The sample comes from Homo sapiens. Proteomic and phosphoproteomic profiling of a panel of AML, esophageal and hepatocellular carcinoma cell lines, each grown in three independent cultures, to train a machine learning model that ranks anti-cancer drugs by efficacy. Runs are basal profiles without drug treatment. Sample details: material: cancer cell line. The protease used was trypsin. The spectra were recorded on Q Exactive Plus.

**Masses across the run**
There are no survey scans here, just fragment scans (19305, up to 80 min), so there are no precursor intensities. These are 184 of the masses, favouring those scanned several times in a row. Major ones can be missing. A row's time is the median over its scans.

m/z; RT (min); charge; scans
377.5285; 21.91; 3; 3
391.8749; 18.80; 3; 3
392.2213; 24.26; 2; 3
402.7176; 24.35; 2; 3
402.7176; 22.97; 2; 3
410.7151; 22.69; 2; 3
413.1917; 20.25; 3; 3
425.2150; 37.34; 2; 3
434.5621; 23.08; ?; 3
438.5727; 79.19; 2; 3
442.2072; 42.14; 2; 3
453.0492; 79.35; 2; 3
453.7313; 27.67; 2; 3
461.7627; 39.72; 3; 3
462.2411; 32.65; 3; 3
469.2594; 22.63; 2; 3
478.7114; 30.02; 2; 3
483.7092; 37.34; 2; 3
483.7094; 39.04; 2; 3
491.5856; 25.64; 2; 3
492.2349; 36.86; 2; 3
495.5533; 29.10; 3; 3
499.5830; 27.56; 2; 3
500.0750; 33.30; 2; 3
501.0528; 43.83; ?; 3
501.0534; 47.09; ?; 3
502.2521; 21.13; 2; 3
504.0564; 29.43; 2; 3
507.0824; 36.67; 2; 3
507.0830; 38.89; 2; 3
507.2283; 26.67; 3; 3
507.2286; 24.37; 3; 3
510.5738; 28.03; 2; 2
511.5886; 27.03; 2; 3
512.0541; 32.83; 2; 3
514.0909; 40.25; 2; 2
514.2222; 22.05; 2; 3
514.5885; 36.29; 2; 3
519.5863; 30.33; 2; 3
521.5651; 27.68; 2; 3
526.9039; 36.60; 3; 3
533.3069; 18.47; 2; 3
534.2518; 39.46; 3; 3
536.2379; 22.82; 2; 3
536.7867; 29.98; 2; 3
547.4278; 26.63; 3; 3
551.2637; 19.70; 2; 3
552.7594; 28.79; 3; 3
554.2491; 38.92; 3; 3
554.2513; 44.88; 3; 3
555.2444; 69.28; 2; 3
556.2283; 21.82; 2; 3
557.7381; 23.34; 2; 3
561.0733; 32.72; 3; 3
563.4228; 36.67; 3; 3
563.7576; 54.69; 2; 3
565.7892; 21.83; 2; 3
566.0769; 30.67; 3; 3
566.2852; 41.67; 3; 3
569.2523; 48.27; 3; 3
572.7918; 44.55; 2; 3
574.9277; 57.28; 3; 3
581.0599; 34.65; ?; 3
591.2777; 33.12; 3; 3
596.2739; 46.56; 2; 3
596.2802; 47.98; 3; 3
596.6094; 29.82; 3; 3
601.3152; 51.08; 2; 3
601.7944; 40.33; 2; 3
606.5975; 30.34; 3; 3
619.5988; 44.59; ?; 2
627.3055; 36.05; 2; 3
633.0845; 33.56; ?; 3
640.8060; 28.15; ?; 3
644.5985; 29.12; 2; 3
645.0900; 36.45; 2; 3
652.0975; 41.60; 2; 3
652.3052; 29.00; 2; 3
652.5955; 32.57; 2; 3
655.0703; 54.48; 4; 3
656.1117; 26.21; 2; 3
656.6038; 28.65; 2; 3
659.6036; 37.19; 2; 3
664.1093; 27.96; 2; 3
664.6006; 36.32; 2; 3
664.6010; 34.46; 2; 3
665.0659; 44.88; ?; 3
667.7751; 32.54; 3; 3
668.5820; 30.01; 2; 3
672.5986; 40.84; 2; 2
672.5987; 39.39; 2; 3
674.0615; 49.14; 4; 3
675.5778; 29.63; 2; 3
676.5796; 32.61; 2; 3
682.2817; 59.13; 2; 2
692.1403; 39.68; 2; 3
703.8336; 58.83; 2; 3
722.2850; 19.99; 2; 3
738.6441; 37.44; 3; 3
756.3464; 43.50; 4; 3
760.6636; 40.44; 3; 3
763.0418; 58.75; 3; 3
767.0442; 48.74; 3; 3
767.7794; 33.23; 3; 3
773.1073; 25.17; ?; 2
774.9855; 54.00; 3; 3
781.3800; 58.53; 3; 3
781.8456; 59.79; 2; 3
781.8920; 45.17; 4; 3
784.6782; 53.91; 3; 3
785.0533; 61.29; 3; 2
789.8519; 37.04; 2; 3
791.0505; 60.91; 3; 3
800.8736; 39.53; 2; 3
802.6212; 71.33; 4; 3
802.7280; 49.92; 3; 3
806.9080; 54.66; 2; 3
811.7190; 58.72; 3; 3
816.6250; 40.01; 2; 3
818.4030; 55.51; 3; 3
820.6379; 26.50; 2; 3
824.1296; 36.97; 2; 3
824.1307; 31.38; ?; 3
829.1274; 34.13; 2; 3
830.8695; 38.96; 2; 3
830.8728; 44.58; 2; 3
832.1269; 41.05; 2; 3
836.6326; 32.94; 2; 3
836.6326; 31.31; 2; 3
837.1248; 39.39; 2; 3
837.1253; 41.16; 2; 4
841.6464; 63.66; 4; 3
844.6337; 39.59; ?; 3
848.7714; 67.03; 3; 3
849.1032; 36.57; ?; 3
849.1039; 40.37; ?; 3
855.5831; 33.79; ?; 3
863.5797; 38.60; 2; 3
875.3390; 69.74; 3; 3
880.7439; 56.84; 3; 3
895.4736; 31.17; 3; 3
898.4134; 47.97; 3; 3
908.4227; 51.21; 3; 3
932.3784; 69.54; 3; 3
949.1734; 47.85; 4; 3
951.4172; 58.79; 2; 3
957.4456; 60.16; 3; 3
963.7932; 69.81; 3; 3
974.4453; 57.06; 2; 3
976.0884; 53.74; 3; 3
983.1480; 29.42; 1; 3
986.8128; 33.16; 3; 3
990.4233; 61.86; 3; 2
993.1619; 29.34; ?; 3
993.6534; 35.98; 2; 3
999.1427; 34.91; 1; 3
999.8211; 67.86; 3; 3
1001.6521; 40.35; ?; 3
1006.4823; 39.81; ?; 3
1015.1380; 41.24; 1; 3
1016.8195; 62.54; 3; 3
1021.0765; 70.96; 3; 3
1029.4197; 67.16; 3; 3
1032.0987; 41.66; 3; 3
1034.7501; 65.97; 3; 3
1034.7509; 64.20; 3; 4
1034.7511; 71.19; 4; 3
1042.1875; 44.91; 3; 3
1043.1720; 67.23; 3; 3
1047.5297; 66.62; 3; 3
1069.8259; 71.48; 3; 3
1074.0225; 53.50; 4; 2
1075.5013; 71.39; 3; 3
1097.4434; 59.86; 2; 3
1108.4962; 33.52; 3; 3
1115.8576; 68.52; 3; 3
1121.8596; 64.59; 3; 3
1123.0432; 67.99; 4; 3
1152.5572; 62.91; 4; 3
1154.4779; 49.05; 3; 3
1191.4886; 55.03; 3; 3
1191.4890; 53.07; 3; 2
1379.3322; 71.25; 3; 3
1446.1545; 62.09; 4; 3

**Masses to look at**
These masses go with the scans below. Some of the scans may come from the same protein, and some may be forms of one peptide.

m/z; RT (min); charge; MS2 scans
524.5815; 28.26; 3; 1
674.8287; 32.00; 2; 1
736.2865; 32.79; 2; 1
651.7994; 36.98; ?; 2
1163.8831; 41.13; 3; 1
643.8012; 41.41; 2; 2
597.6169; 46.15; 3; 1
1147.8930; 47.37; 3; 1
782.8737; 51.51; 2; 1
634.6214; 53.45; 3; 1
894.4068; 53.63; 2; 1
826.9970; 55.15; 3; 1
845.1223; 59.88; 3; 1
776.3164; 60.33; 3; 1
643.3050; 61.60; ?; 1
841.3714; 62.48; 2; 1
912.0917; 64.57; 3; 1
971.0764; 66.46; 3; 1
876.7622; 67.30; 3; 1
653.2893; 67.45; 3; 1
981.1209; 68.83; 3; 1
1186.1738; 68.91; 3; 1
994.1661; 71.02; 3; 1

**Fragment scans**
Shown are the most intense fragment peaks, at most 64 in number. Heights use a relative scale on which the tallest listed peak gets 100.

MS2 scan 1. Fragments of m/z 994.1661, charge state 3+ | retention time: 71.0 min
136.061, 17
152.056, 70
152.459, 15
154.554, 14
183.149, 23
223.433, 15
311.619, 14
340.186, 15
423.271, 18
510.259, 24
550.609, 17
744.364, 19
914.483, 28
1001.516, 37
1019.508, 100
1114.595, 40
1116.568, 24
Call: ISLHPIEDNPIEEIS(ph)VLSPEDLEAIK
Confidence: 60%
Also possible: none of these (confidence 40%)
Fragment ions:
1019.51,b9+
1114.60,y10+
1001.52,y9+
914.48,y8+
1116.57,b10+
510.26,b9++
744.36,b13++
340.19,internal PIE

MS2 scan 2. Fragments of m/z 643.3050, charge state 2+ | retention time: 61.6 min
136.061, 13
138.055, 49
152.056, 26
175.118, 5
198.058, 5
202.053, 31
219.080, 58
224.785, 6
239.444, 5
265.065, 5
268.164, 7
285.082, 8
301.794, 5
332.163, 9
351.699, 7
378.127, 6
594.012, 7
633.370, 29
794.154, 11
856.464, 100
Call: AM(ox)LPGS(ph)PLFTR
Confidence: 99%
Also possible: n/a
Fragment ions:
856.46,y8-H3PO4+
219.08,b2+
633.37,y5+
332.16,b3+
268.16,b3-CH4SO+
351.70,y6-H3PO4++
175.12,y1+

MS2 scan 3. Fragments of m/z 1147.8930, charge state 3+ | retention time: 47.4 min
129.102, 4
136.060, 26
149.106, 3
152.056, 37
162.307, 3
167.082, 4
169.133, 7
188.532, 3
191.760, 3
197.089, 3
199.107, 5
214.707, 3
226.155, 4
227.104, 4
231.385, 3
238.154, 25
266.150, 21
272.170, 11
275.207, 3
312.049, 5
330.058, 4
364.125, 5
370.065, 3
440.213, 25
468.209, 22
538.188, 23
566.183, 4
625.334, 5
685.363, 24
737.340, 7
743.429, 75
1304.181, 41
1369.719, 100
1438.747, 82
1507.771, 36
Call: SDS(ph)PVPTAPTSGGPKPSTASAVPELATDPELEKK
Confidence: 50%
Also possible: S(ph)DSPVPTAPTSGGPKPSTASAVPELATDPELEKK (confidence 10%); none of these (confidence 40%)
Fragment ions under the best match:
1369.72,y12+
1438.75,y29++
743.43,y6+
1304.18,y26++
685.36,y12++
538.19,a5+
468.21,b5-H3PO4+
737.34,b8-H3PO4+
199.11,internal PT
364.13,internal S(ph)PV
129.10,y1-H2O+
227.10,internal PE
566.18,b5+
226.16,internal PK
275.21,y2+
370.07,b3+

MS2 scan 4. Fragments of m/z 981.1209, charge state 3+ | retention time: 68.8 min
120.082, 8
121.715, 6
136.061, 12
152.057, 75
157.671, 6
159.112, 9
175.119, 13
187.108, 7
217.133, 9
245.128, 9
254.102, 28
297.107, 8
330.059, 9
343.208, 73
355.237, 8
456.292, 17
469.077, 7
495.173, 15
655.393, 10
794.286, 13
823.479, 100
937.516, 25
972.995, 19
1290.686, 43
Call: SVTDYDFAPFLNNS(ph)PQQNPAAQIPAR
Confidence: 75%
Also possible: SVTDY(ph)DFAPFLNNSPQQNPAAQIPAR (confidence 5%); SVT(ph)DYDFAPFLNNSPQQNPAAQIPAR (confidence 5%)
Fragment ions under the best match:
823.48,y8+
343.21,y3+
1290.69,y12+
937.52,y9+
973.00,y18-H3PO4++
456.29,y4+
495.17,internal TDYD
175.12,y1+
655.39,y6+
159.11,a2+
245.13,internal PF
217.13,internal PF-CO
120.08,imm F
187.11,b2+

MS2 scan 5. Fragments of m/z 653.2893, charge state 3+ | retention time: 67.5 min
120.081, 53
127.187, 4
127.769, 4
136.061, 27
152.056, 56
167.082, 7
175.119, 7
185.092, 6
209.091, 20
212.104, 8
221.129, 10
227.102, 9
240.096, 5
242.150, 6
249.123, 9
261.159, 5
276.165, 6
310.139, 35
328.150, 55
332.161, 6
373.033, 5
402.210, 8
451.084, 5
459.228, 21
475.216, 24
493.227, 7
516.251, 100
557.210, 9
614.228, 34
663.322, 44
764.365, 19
Call: (ac)-TTTFLQTSSSTFGGGS(ph)TR
Confidence: 75%
Also possible: (ac)-TTTFLQTSSSTFGGGST(ph)R (confidence 15%)
Fragment ions under the best match:
516.25,y6-H3PO4+
328.15,b3-H2O+
120.08,imm F
663.32,y7-H3PO4+
614.23,y6+
475.22,b4-H2O+
459.23,y5-H3PO4+
764.37,y8-H3PO4+
221.13,internal TF-CO
557.21,y5+
249.12,internal TF
227.10,b2-H2O+
402.21,y4-H3PO4+
175.12,y1+
493.23,b4+
332.16,y7-H3PO4++
242.15,internal LQ
276.17,y2+
261.16,internal FL

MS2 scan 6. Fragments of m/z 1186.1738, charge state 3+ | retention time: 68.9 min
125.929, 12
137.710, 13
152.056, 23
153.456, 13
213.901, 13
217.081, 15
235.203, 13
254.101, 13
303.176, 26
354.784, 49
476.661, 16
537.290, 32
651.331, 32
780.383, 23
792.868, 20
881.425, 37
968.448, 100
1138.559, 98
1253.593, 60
Call: LS(ph)EAAC(cam)EDEDSASEGLGELFLDGLSTENPHGAR
Confidence: 35%
Also possible: LSEAAC(cam)EDEDSAS(ph)EGLGELFLDGLSTENPHGAR (confidence 25%); LSEAAC(cam)EDEDS(ph)ASEGLGELFLDGLSTENPHGAR (confidence 25%)
Fragment ions under the best match:
968.45,y9+
1138.56,y11+
1253.59,y12+
881.43,y8+
537.29,y5+
651.33,y6+
303.18,y3+
780.38,y7+
217.08,internal SE

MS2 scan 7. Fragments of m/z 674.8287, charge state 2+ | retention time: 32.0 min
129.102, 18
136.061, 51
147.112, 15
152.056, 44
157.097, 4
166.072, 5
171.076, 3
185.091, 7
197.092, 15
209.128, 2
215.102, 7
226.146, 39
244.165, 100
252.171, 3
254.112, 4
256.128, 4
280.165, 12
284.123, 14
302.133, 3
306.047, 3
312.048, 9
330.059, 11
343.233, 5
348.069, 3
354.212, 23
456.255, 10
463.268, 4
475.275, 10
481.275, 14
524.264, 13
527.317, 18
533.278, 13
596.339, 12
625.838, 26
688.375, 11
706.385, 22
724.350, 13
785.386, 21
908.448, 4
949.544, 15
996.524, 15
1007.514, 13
Call: (ac)-ATSPQKS(ph)PSVPK
Confidence: 99%
Also possible: n/a
Fragment ions:
244.17,y2+
625.84,prec-H3PO4++
354.21,internal PQK
527.32,y5+
129.10,y1-H2O+
197.09,b2-H2O+
949.54,y9-H3PO4+
147.11,y1+
284.12,b3-H2O+
524.26,y9++
1007.51,b10-H3PO4+
596.34,y6-H3PO4+
475.28,y9-H3PO4++
215.10,b2+
185.09,internal SP
343.23,y3+
908.45,b9-H3PO4+
157.10,internal SP-CO
302.13,b3+

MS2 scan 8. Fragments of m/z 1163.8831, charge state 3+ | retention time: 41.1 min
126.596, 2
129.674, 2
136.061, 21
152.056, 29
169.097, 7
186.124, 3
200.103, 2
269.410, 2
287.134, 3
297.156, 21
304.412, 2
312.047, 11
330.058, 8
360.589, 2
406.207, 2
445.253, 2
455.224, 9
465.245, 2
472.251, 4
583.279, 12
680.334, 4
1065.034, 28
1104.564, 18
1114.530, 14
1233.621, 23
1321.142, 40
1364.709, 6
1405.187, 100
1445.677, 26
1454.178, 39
Call: TGQPAQPAPSAQQPPRPPAS(ph)PDEPSVAASSVGSSR
Confidence: 90%
Also possible: n/a
Fragment ions:
1405.19,y29-H3PO4++
1321.14,y27-H3PO4++
1454.18,y29++
1445.68,y15+
1233.62,y13+
297.16,internal QPA
1104.56,y12+
1114.53,y22++
583.28,b6+
455.22,b5+
169.10,internal PA
680.33,b7+
287.13,b3+
406.21,y4+
465.25,internal PAQPA
200.10,internal AQ

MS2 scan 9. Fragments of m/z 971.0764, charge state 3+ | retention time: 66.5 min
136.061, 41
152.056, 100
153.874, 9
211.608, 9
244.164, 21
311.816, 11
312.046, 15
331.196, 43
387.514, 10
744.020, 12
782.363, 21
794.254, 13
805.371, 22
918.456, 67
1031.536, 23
Call: GSATAES(ph)PVAC(cam)SNSC(cam)SSFILMDDLSPK
Confidence: 35%
Also possible: GS(ph)ATAESPVAC(cam)SNSC(cam)SSFILMDDLSPK (confidence 5%); GSAT(ph)AESPVAC(cam)SNSC(cam)SSFILMDDLSPK (confidence 5%); none of these (confidence 55%)
Fragment ions under the best match:
918.46,y8+
331.20,y3+
1031.54,y9+
805.37,y7+
244.16,y2+
782.36,b9-H3PO4+

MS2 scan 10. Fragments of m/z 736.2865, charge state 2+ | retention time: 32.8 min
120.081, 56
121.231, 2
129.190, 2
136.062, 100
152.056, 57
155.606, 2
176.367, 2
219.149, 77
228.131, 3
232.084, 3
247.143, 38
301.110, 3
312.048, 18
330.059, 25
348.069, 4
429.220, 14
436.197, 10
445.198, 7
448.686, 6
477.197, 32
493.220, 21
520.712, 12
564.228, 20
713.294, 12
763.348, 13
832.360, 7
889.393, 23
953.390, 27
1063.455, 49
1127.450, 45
Call: FVSSGS(ph)GGGYGGGM(ox)R
Confidence: 99%
Also possible: n/a
Fragment ions:
219.15,a2+
120.08,imm F
1127.45,y13-H3PO4+
247.14,b2+
477.20,y11-H3PO4++
953.39,y11-H3PO4+
493.22,y5+
564.23,y13-H3PO4++
429.22,y5-CH4SO+
763.35,y9-CH4SO+
713.29,y7+
520.71,y12-H3PO4++
436.20,y4+
448.69,y10-H3PO4++

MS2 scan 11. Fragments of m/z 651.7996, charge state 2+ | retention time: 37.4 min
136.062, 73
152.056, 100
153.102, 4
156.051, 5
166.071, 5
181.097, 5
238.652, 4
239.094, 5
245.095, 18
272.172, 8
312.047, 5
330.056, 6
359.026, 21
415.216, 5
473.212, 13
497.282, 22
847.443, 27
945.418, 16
Call: IPM(ox)PPSS(ph)PQPR
Confidence: 70%
Also possible: IPM(ox)PPS(ph)SPQPR (confidence 20%)
Fragment ions under the best match:
847.44,y8-H3PO4+
497.28,y4+
945.42,y8+
473.21,y8++
272.17,y2+

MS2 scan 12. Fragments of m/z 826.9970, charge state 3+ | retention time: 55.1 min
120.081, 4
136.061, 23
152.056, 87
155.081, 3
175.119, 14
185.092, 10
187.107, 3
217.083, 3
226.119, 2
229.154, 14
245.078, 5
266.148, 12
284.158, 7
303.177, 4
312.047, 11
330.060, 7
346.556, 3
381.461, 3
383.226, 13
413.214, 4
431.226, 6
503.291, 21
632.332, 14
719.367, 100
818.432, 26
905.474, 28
Call: PSVFGNDS(ph)DDDDETSVSESLQR
Confidence: 75%
Also possible: PSVFGNDSDDDDET(ph)SVSESLQR (confidence 15%); none of these (confidence 10%)
Fragment ions under the best match:
719.37,y6+
905.47,y8+
818.43,y7+
503.29,y4+
632.33,y5+
175.12,y1+
266.15,b3-H2O+
185.09,b2+
284.16,b3+
431.23,b4+
245.08,internal DE
303.18,y2+
413.21,b4-H2O+
120.08,imm F
187.11,internal SV
217.08,internal SE

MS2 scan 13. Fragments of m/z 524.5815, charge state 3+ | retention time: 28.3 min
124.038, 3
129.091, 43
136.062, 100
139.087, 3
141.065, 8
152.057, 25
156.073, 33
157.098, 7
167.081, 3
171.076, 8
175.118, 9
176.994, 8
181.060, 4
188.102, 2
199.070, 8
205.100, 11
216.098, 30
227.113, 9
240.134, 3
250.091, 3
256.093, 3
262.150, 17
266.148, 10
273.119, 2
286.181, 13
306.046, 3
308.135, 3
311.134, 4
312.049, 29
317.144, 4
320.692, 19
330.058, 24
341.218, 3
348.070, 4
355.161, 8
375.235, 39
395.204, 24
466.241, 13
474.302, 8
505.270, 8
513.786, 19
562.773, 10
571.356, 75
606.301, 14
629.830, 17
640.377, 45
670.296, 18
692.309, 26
Call: TNTMNGSKS(ph)PVISR
Confidence: 98%
Also possible: n/a
Fragment ions:
571.36,y5+
640.38,y6-H3PO4+
375.24,y3+
216.10,b2+
320.69,y6-H3PO4++
513.79,y10-H3PO4++
629.83,y12-H3PO4++
262.15,y2+
286.18,y5++
562.77,y10++
175.12,y1+
474.30,y4+
199.07,b2-NH3+
317.14,b3+
188.10,a2+

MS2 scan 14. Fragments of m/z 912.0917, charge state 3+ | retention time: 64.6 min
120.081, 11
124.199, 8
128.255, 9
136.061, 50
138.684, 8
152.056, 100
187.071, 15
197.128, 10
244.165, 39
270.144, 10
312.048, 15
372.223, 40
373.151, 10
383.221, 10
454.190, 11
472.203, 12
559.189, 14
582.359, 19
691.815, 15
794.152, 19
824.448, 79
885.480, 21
Call: ADTTTPTPTAILAPGS(ph)PAS(ph)PPGSLEPK
Confidence: 35%
Also possible: ADTTT(ph)PTPTAILAPGSPAS(ph)PPGSLEPK (confidence 5%); none of these (confidence 60%)
Fragment ions under the best match:
824.45,y8+
244.17,y2+
187.07,b2+
691.82,y14-H3PO4++
472.20,b5-H2O+
270.14,internal PTA

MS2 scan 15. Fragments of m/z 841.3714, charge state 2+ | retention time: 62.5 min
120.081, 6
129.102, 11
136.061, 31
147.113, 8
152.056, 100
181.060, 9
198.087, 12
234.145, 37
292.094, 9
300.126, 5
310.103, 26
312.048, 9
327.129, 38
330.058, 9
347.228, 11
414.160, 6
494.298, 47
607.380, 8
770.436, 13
Call: S(ph)QESDGVEYIFISK
Confidence: 95%
Also possible: n/a
Fragment ions:
494.30,y4+
327.13,b3-H3PO4+
234.15,y2+
770.44,y6+
198.09,b2-H3PO4+
129.10,y1-H2O+
347.23,y3+
607.38,y5+
147.11,y1+
414.16,b4-H3PO4+
120.08,imm F

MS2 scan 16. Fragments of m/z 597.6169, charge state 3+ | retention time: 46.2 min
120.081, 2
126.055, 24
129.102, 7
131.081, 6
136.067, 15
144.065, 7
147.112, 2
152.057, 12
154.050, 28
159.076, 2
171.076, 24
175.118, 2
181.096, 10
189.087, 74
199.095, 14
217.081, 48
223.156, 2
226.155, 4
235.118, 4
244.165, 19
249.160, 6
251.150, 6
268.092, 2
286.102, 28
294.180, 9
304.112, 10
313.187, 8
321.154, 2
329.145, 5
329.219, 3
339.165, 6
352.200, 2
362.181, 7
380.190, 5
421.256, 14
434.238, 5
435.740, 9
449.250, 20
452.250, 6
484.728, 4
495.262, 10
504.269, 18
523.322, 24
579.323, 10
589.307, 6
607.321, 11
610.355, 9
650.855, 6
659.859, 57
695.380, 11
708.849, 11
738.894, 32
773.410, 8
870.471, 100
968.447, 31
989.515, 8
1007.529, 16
Call: SESAPTLHPYSPLS(ph)PK
Confidence: 90%
Also possible: SESAPTLHPYS(ph)PLSPK (confidence 5%)
Fragment ions under the best match:
870.47,y8-H3PO4+
189.09,a2+
659.86,y12-H3PO4++
217.08,b2+
738.89,y14-H3PO4++
968.45,y8+
286.10,b3-H2O+
523.32,y5-H3PO4+
449.25,internal PTLH
244.17,y2+
504.27,y9-H3PO4++
1007.53,y9-H3PO4+
695.38,y13-H3PO4++
708.85,y12++
304.11,b3+
610.36,y6-H3PO4+
435.74,y8-H3PO4++
313.19,y3-H3PO4+
129.10,y1-H2O+
251.15,internal LH
131.08,internal SA-CO
226.16,y2-H2O+
484.73,y8++
235.12,internal HP
147.11,y1+
352.20,internal TLH
159.08,internal SA
223.16,internal LH-CO

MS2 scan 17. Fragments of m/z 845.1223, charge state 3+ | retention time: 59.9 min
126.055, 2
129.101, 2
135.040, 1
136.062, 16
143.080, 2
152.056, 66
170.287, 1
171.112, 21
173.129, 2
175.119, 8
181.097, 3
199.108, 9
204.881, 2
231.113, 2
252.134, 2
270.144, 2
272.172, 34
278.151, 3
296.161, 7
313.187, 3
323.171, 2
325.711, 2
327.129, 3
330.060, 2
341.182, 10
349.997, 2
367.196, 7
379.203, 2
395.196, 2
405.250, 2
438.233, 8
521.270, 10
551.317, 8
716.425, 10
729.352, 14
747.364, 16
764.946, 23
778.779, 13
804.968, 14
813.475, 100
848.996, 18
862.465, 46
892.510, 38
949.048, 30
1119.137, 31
Call: TPPTAALSAPPPLISTLGGRPVS(ph)PR
Confidence: 80%
Also possible: TPPTAALSAPPPLIS(ph)TLGGRPVSPR (confidence 5%); none of these (confidence 15%)
Fragment ions under the best match:
813.48,y16-H3PO4++
862.47,y16++
892.51,y18-H3PO4++
272.17,y2+
1119.14,y23-H3PO4++
949.05,y19-H3PO4++
764.95,y15-H3PO4++
171.11,a2+
849.00,y17-H3PO4++
716.43,y14-H3PO4++
521.27,b6-H2O+
341.18,internal PTAA
199.11,b2+
438.23,internal PPTAA
175.12,y1+
551.32,internal PPTAAL
367.20,internal PPTA
296.16,b3+
278.15,b3-H2O+
181.10,b2-H2O+
270.14,internal PTA
405.25,internal PPPL
252.13,internal PTA-H2O
143.08,internal AA

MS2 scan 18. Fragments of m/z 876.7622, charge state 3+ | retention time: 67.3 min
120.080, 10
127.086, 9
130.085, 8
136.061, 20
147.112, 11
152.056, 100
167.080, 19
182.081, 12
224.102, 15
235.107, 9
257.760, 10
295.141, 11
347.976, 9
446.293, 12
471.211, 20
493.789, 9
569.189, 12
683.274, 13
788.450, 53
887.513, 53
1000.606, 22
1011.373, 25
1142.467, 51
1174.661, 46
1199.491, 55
Call: AC(cam)RT(ph)PESFLGPSASSLVNLDSLVK
Confidence: 90%
Also possible: n/a
Fragment ions:
1199.49,b10+
887.51,y8+
788.45,y7+
1142.47,b9+
1174.66,y11+
1011.37,b8-H2O+
1000.61,y9+
471.21,b4-H3PO4+
683.27,b12-H2O++
569.19,b4+
446.29,y4+
147.11,y1+
120.08,imm F
235.11,internal SF
130.09,y1-NH3+

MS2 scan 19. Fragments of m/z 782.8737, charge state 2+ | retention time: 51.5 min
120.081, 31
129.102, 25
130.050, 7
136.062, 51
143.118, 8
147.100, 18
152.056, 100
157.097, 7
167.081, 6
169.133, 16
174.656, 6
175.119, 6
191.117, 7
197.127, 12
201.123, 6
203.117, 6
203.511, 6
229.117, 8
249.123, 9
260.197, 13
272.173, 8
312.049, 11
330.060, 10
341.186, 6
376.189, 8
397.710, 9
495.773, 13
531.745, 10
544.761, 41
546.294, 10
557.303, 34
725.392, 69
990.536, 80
Call: IDFTPVS(ph)PAPSPTR
Confidence: 99%
Also possible: n/a
Fragment ions:
990.54,y10-H3PO4+
725.39,y7+
544.76,y10++
557.30,y5+
120.08,imm F
169.13,internal PV-CO
495.77,y10-H3PO4++
197.13,internal PV
546.29,y11-H3PO4++
249.12,internal FT
397.71,y8-H3PO4++
229.12,b2+
376.19,b3+
201.12,a2+
175.12,y1+

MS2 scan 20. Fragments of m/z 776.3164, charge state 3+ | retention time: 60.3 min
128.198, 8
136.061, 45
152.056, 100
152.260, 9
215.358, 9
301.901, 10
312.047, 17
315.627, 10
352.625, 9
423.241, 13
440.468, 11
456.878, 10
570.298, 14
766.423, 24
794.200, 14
Call: GTEAS(ph)PPQNNSGSSS(ph)PVFTFR
Confidence: 25%
Also possible: GTEASPPQNNSGSS(ph)S(ph)PVFTFR (confidence 5%); GTEAS(ph)PPQNNSGSS(ph)SPVFTFR (confidence 5%); GTEASPPQNNSGS(ph)SS(ph)PVFTFR (confidence 5%); none of these (confidence 60%)
Fragment ions under the best match:
766.42,y6+
570.30,y4+
423.24,y3+

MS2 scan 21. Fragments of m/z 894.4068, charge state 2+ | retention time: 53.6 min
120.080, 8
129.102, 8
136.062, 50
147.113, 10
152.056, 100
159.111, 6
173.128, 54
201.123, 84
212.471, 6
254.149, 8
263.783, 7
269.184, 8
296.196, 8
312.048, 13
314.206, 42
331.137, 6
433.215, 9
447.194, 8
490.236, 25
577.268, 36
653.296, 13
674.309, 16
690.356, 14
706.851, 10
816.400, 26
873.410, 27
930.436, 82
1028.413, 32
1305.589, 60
Call: SLLAGGGGFGGGS(ph)LSGGGGSR
Confidence: 99%
Also possible: n/a
Fragment ions:
201.12,b2+
930.44,y12-H3PO4+
1305.59,y17-H3PO4+
173.13,a2+
314.21,b3+
577.27,y7+
1028.41,y12+
873.41,y11-H3PO4+
816.40,y10-H3PO4+
490.24,y6+
690.36,y8+
653.30,y17-H3PO4++
433.22,y5+
296.20,b3-H2O+
120.08,imm F

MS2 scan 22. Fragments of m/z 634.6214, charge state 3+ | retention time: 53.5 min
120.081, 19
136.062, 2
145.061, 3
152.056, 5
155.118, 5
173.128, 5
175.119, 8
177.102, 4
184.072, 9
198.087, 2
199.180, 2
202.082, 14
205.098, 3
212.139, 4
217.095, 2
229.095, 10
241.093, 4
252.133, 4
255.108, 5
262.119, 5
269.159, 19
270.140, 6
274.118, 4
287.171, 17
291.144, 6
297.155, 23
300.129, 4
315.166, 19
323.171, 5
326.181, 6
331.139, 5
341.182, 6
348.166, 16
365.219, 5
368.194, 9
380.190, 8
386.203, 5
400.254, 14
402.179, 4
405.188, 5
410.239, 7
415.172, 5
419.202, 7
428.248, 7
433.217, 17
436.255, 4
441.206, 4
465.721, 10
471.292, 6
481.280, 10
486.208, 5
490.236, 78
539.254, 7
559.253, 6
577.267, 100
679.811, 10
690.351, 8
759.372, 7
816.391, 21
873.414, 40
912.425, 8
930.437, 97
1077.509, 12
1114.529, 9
Against scan 21, the neutral mass is about 114.04 Da heavier. The peaks in common include scan 21's y5+, y6+, y7+ and y8+. Moved by the same mass: that scan's b2+ to 315.17 (b4+ here), b3+ to 428.25 (b5+ here).
Call: GGSLLAGGGGFGGGS(ph)LSGGGGSR
Confidence: 99%
Also possible: n/a
Fragment ions:
577.27,y7+
930.44,y12-H3PO4+
490.24,y6+
873.41,y11-H3PO4+
297.16,b4-H2O+
816.39,y10-H3PO4+
315.17,b4+
120.08,imm F
433.22,y5+
287.17,a4+
202.08,b3+
400.25,a5+
1077.51,y13-H3PO4+
229.10,internal GGGG
465.72,y12-H3PO4++
481.28,b6-H2O+
1114.53,b15-H3PO4+
184.07,b3-H2O+
175.12,y1+
380.19,y9-H3PO4++
690.35,y8+
759.37,y9-H3PO4+
428.25,b5+
539.25,y13-H3PO4++
410.24,b5-H2O+
559.25,y7-H2O+
262.12,internal GGF
177.10,internal GF-CO
205.10,internal GF
145.06,internal GS

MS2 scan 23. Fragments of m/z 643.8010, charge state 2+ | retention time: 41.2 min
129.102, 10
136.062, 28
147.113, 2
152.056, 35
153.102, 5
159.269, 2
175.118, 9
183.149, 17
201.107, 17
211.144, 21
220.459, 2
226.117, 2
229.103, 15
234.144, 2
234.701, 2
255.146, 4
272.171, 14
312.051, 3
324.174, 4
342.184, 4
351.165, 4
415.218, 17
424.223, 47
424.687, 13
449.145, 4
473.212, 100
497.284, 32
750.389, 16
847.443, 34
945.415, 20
Call: IPMPPSS(ph)PQPR
Confidence: 75%
Also possible: IPMPPS(ph)SPQPR (confidence 25%)
Fragment ions under the best match:
473.21,y8++
424.22,y8-H3PO4++
847.44,y8-H3PO4+
497.28,y4+
211.14,b2+
945.42,y8+
183.15,a2+
750.39,y7-H3PO4+
272.17,y2+
424.69,y7++
175.12,y1+
324.17,b3-H2O+
255.15,y2-NH3+
342.18,b3+
449.15,internal PPSS(ph)
226.12,internal PQ

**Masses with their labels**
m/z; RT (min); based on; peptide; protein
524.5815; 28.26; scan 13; TNTMNGSKS(ph)PVISR; ENAH
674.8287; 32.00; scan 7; (ac)-ATSPQKS(ph)PSVPK; PARVA
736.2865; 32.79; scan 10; FVSSGS(ph)GGGYGGGM(ox)R; KRT15 (or a close relative), a contaminant
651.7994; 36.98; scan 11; IPM(ox)PPSS(ph)PQPR (site uncertain); PPP1R13L
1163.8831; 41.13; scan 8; TGQPAQPAPSAQQPPRPPAS(ph)PDEPSVAASSVGSSR; MTCL2
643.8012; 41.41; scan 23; IPMPPSS(ph)PQPR (site uncertain); PPP1R13L
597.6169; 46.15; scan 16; SESAPTLHPYSPLS(ph)PK (site uncertain); PPP1R13L
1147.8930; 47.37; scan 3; SDS(ph)PVPTAPTSGGPKPSTASAVPELATDPELEKK (only a guess); METTL3, if the peptide is right
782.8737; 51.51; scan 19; IDFTPVS(ph)PAPSPTR; PABIR2
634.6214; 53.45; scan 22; GGSLLAGGGGFGGGS(ph)LSGGGGSR; KRT15 (or a close relative), a contaminant
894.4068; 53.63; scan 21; SLLAGGGGFGGGS(ph)LSGGGGSR; KRT15 (or a close relative), a contaminant
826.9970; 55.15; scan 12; PSVFGNDS(ph)DDDDETSVSESLQR (site uncertain); NSRP1
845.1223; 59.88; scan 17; TPPTAALSAPPPLISTLGGRPVS(ph)PR (site uncertain); AUTS2
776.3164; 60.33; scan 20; GTEAS(ph)PPQNNSGSSS(ph)PVFTFR (only a guess); CAMSAP3, if the peptide is right
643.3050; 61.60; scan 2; AM(ox)LPGS(ph)PLFTR; PPP1R13L
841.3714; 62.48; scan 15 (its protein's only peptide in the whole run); S(ph)QESDGVEYIFISK; MPP7 (rests on one peptide)
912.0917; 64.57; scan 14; ADTTTPTPTAILAPGS(ph)PAS(ph)PPGSLEPK (only a guess); BRD2, if the peptide is right
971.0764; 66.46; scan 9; GSATAES(ph)PVAC(cam)SNSC(cam)SSFILMDDLSPK (only a guess); PABIR2, if the peptide is right
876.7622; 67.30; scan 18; AC(cam)RT(ph)PESFLGPSASSLVNLDSLVK; EPN3
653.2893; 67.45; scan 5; (ac)-TTTFLQTSSSTFGGGS(ph)TR (site uncertain); KRT15 (or a close relative), a contaminant
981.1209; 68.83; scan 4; SVTDYDFAPFLNNS(ph)PQQNPAAQIPAR (site uncertain); MYO6
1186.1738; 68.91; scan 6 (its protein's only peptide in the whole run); LS(ph)EAAC(cam)EDEDSASEGLGELFLDGLSTENPHGAR (site uncertain); TTC4 (rests on one peptide)
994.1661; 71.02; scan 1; ISLHPIEDNPIEEIS(ph)VLSPEDLEAIK (uncertain); SMC4, if the peptide is right

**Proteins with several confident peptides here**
- Scans 2, 11, 16 and 23: 3 peptides of RelA-associated inhibitor (PPP1R13L, Q8WUF5). These scans cover residues 100-115, 352-362 and 390-400 of its 828 residues.
- Scans 5, 10, 21 and 22: 4 peptides of Keratin, type I cytoskeletal 15 (KRT15, P19012), a common contaminant. These scans cover residues 2-42 and 51-65 of its 456 residues.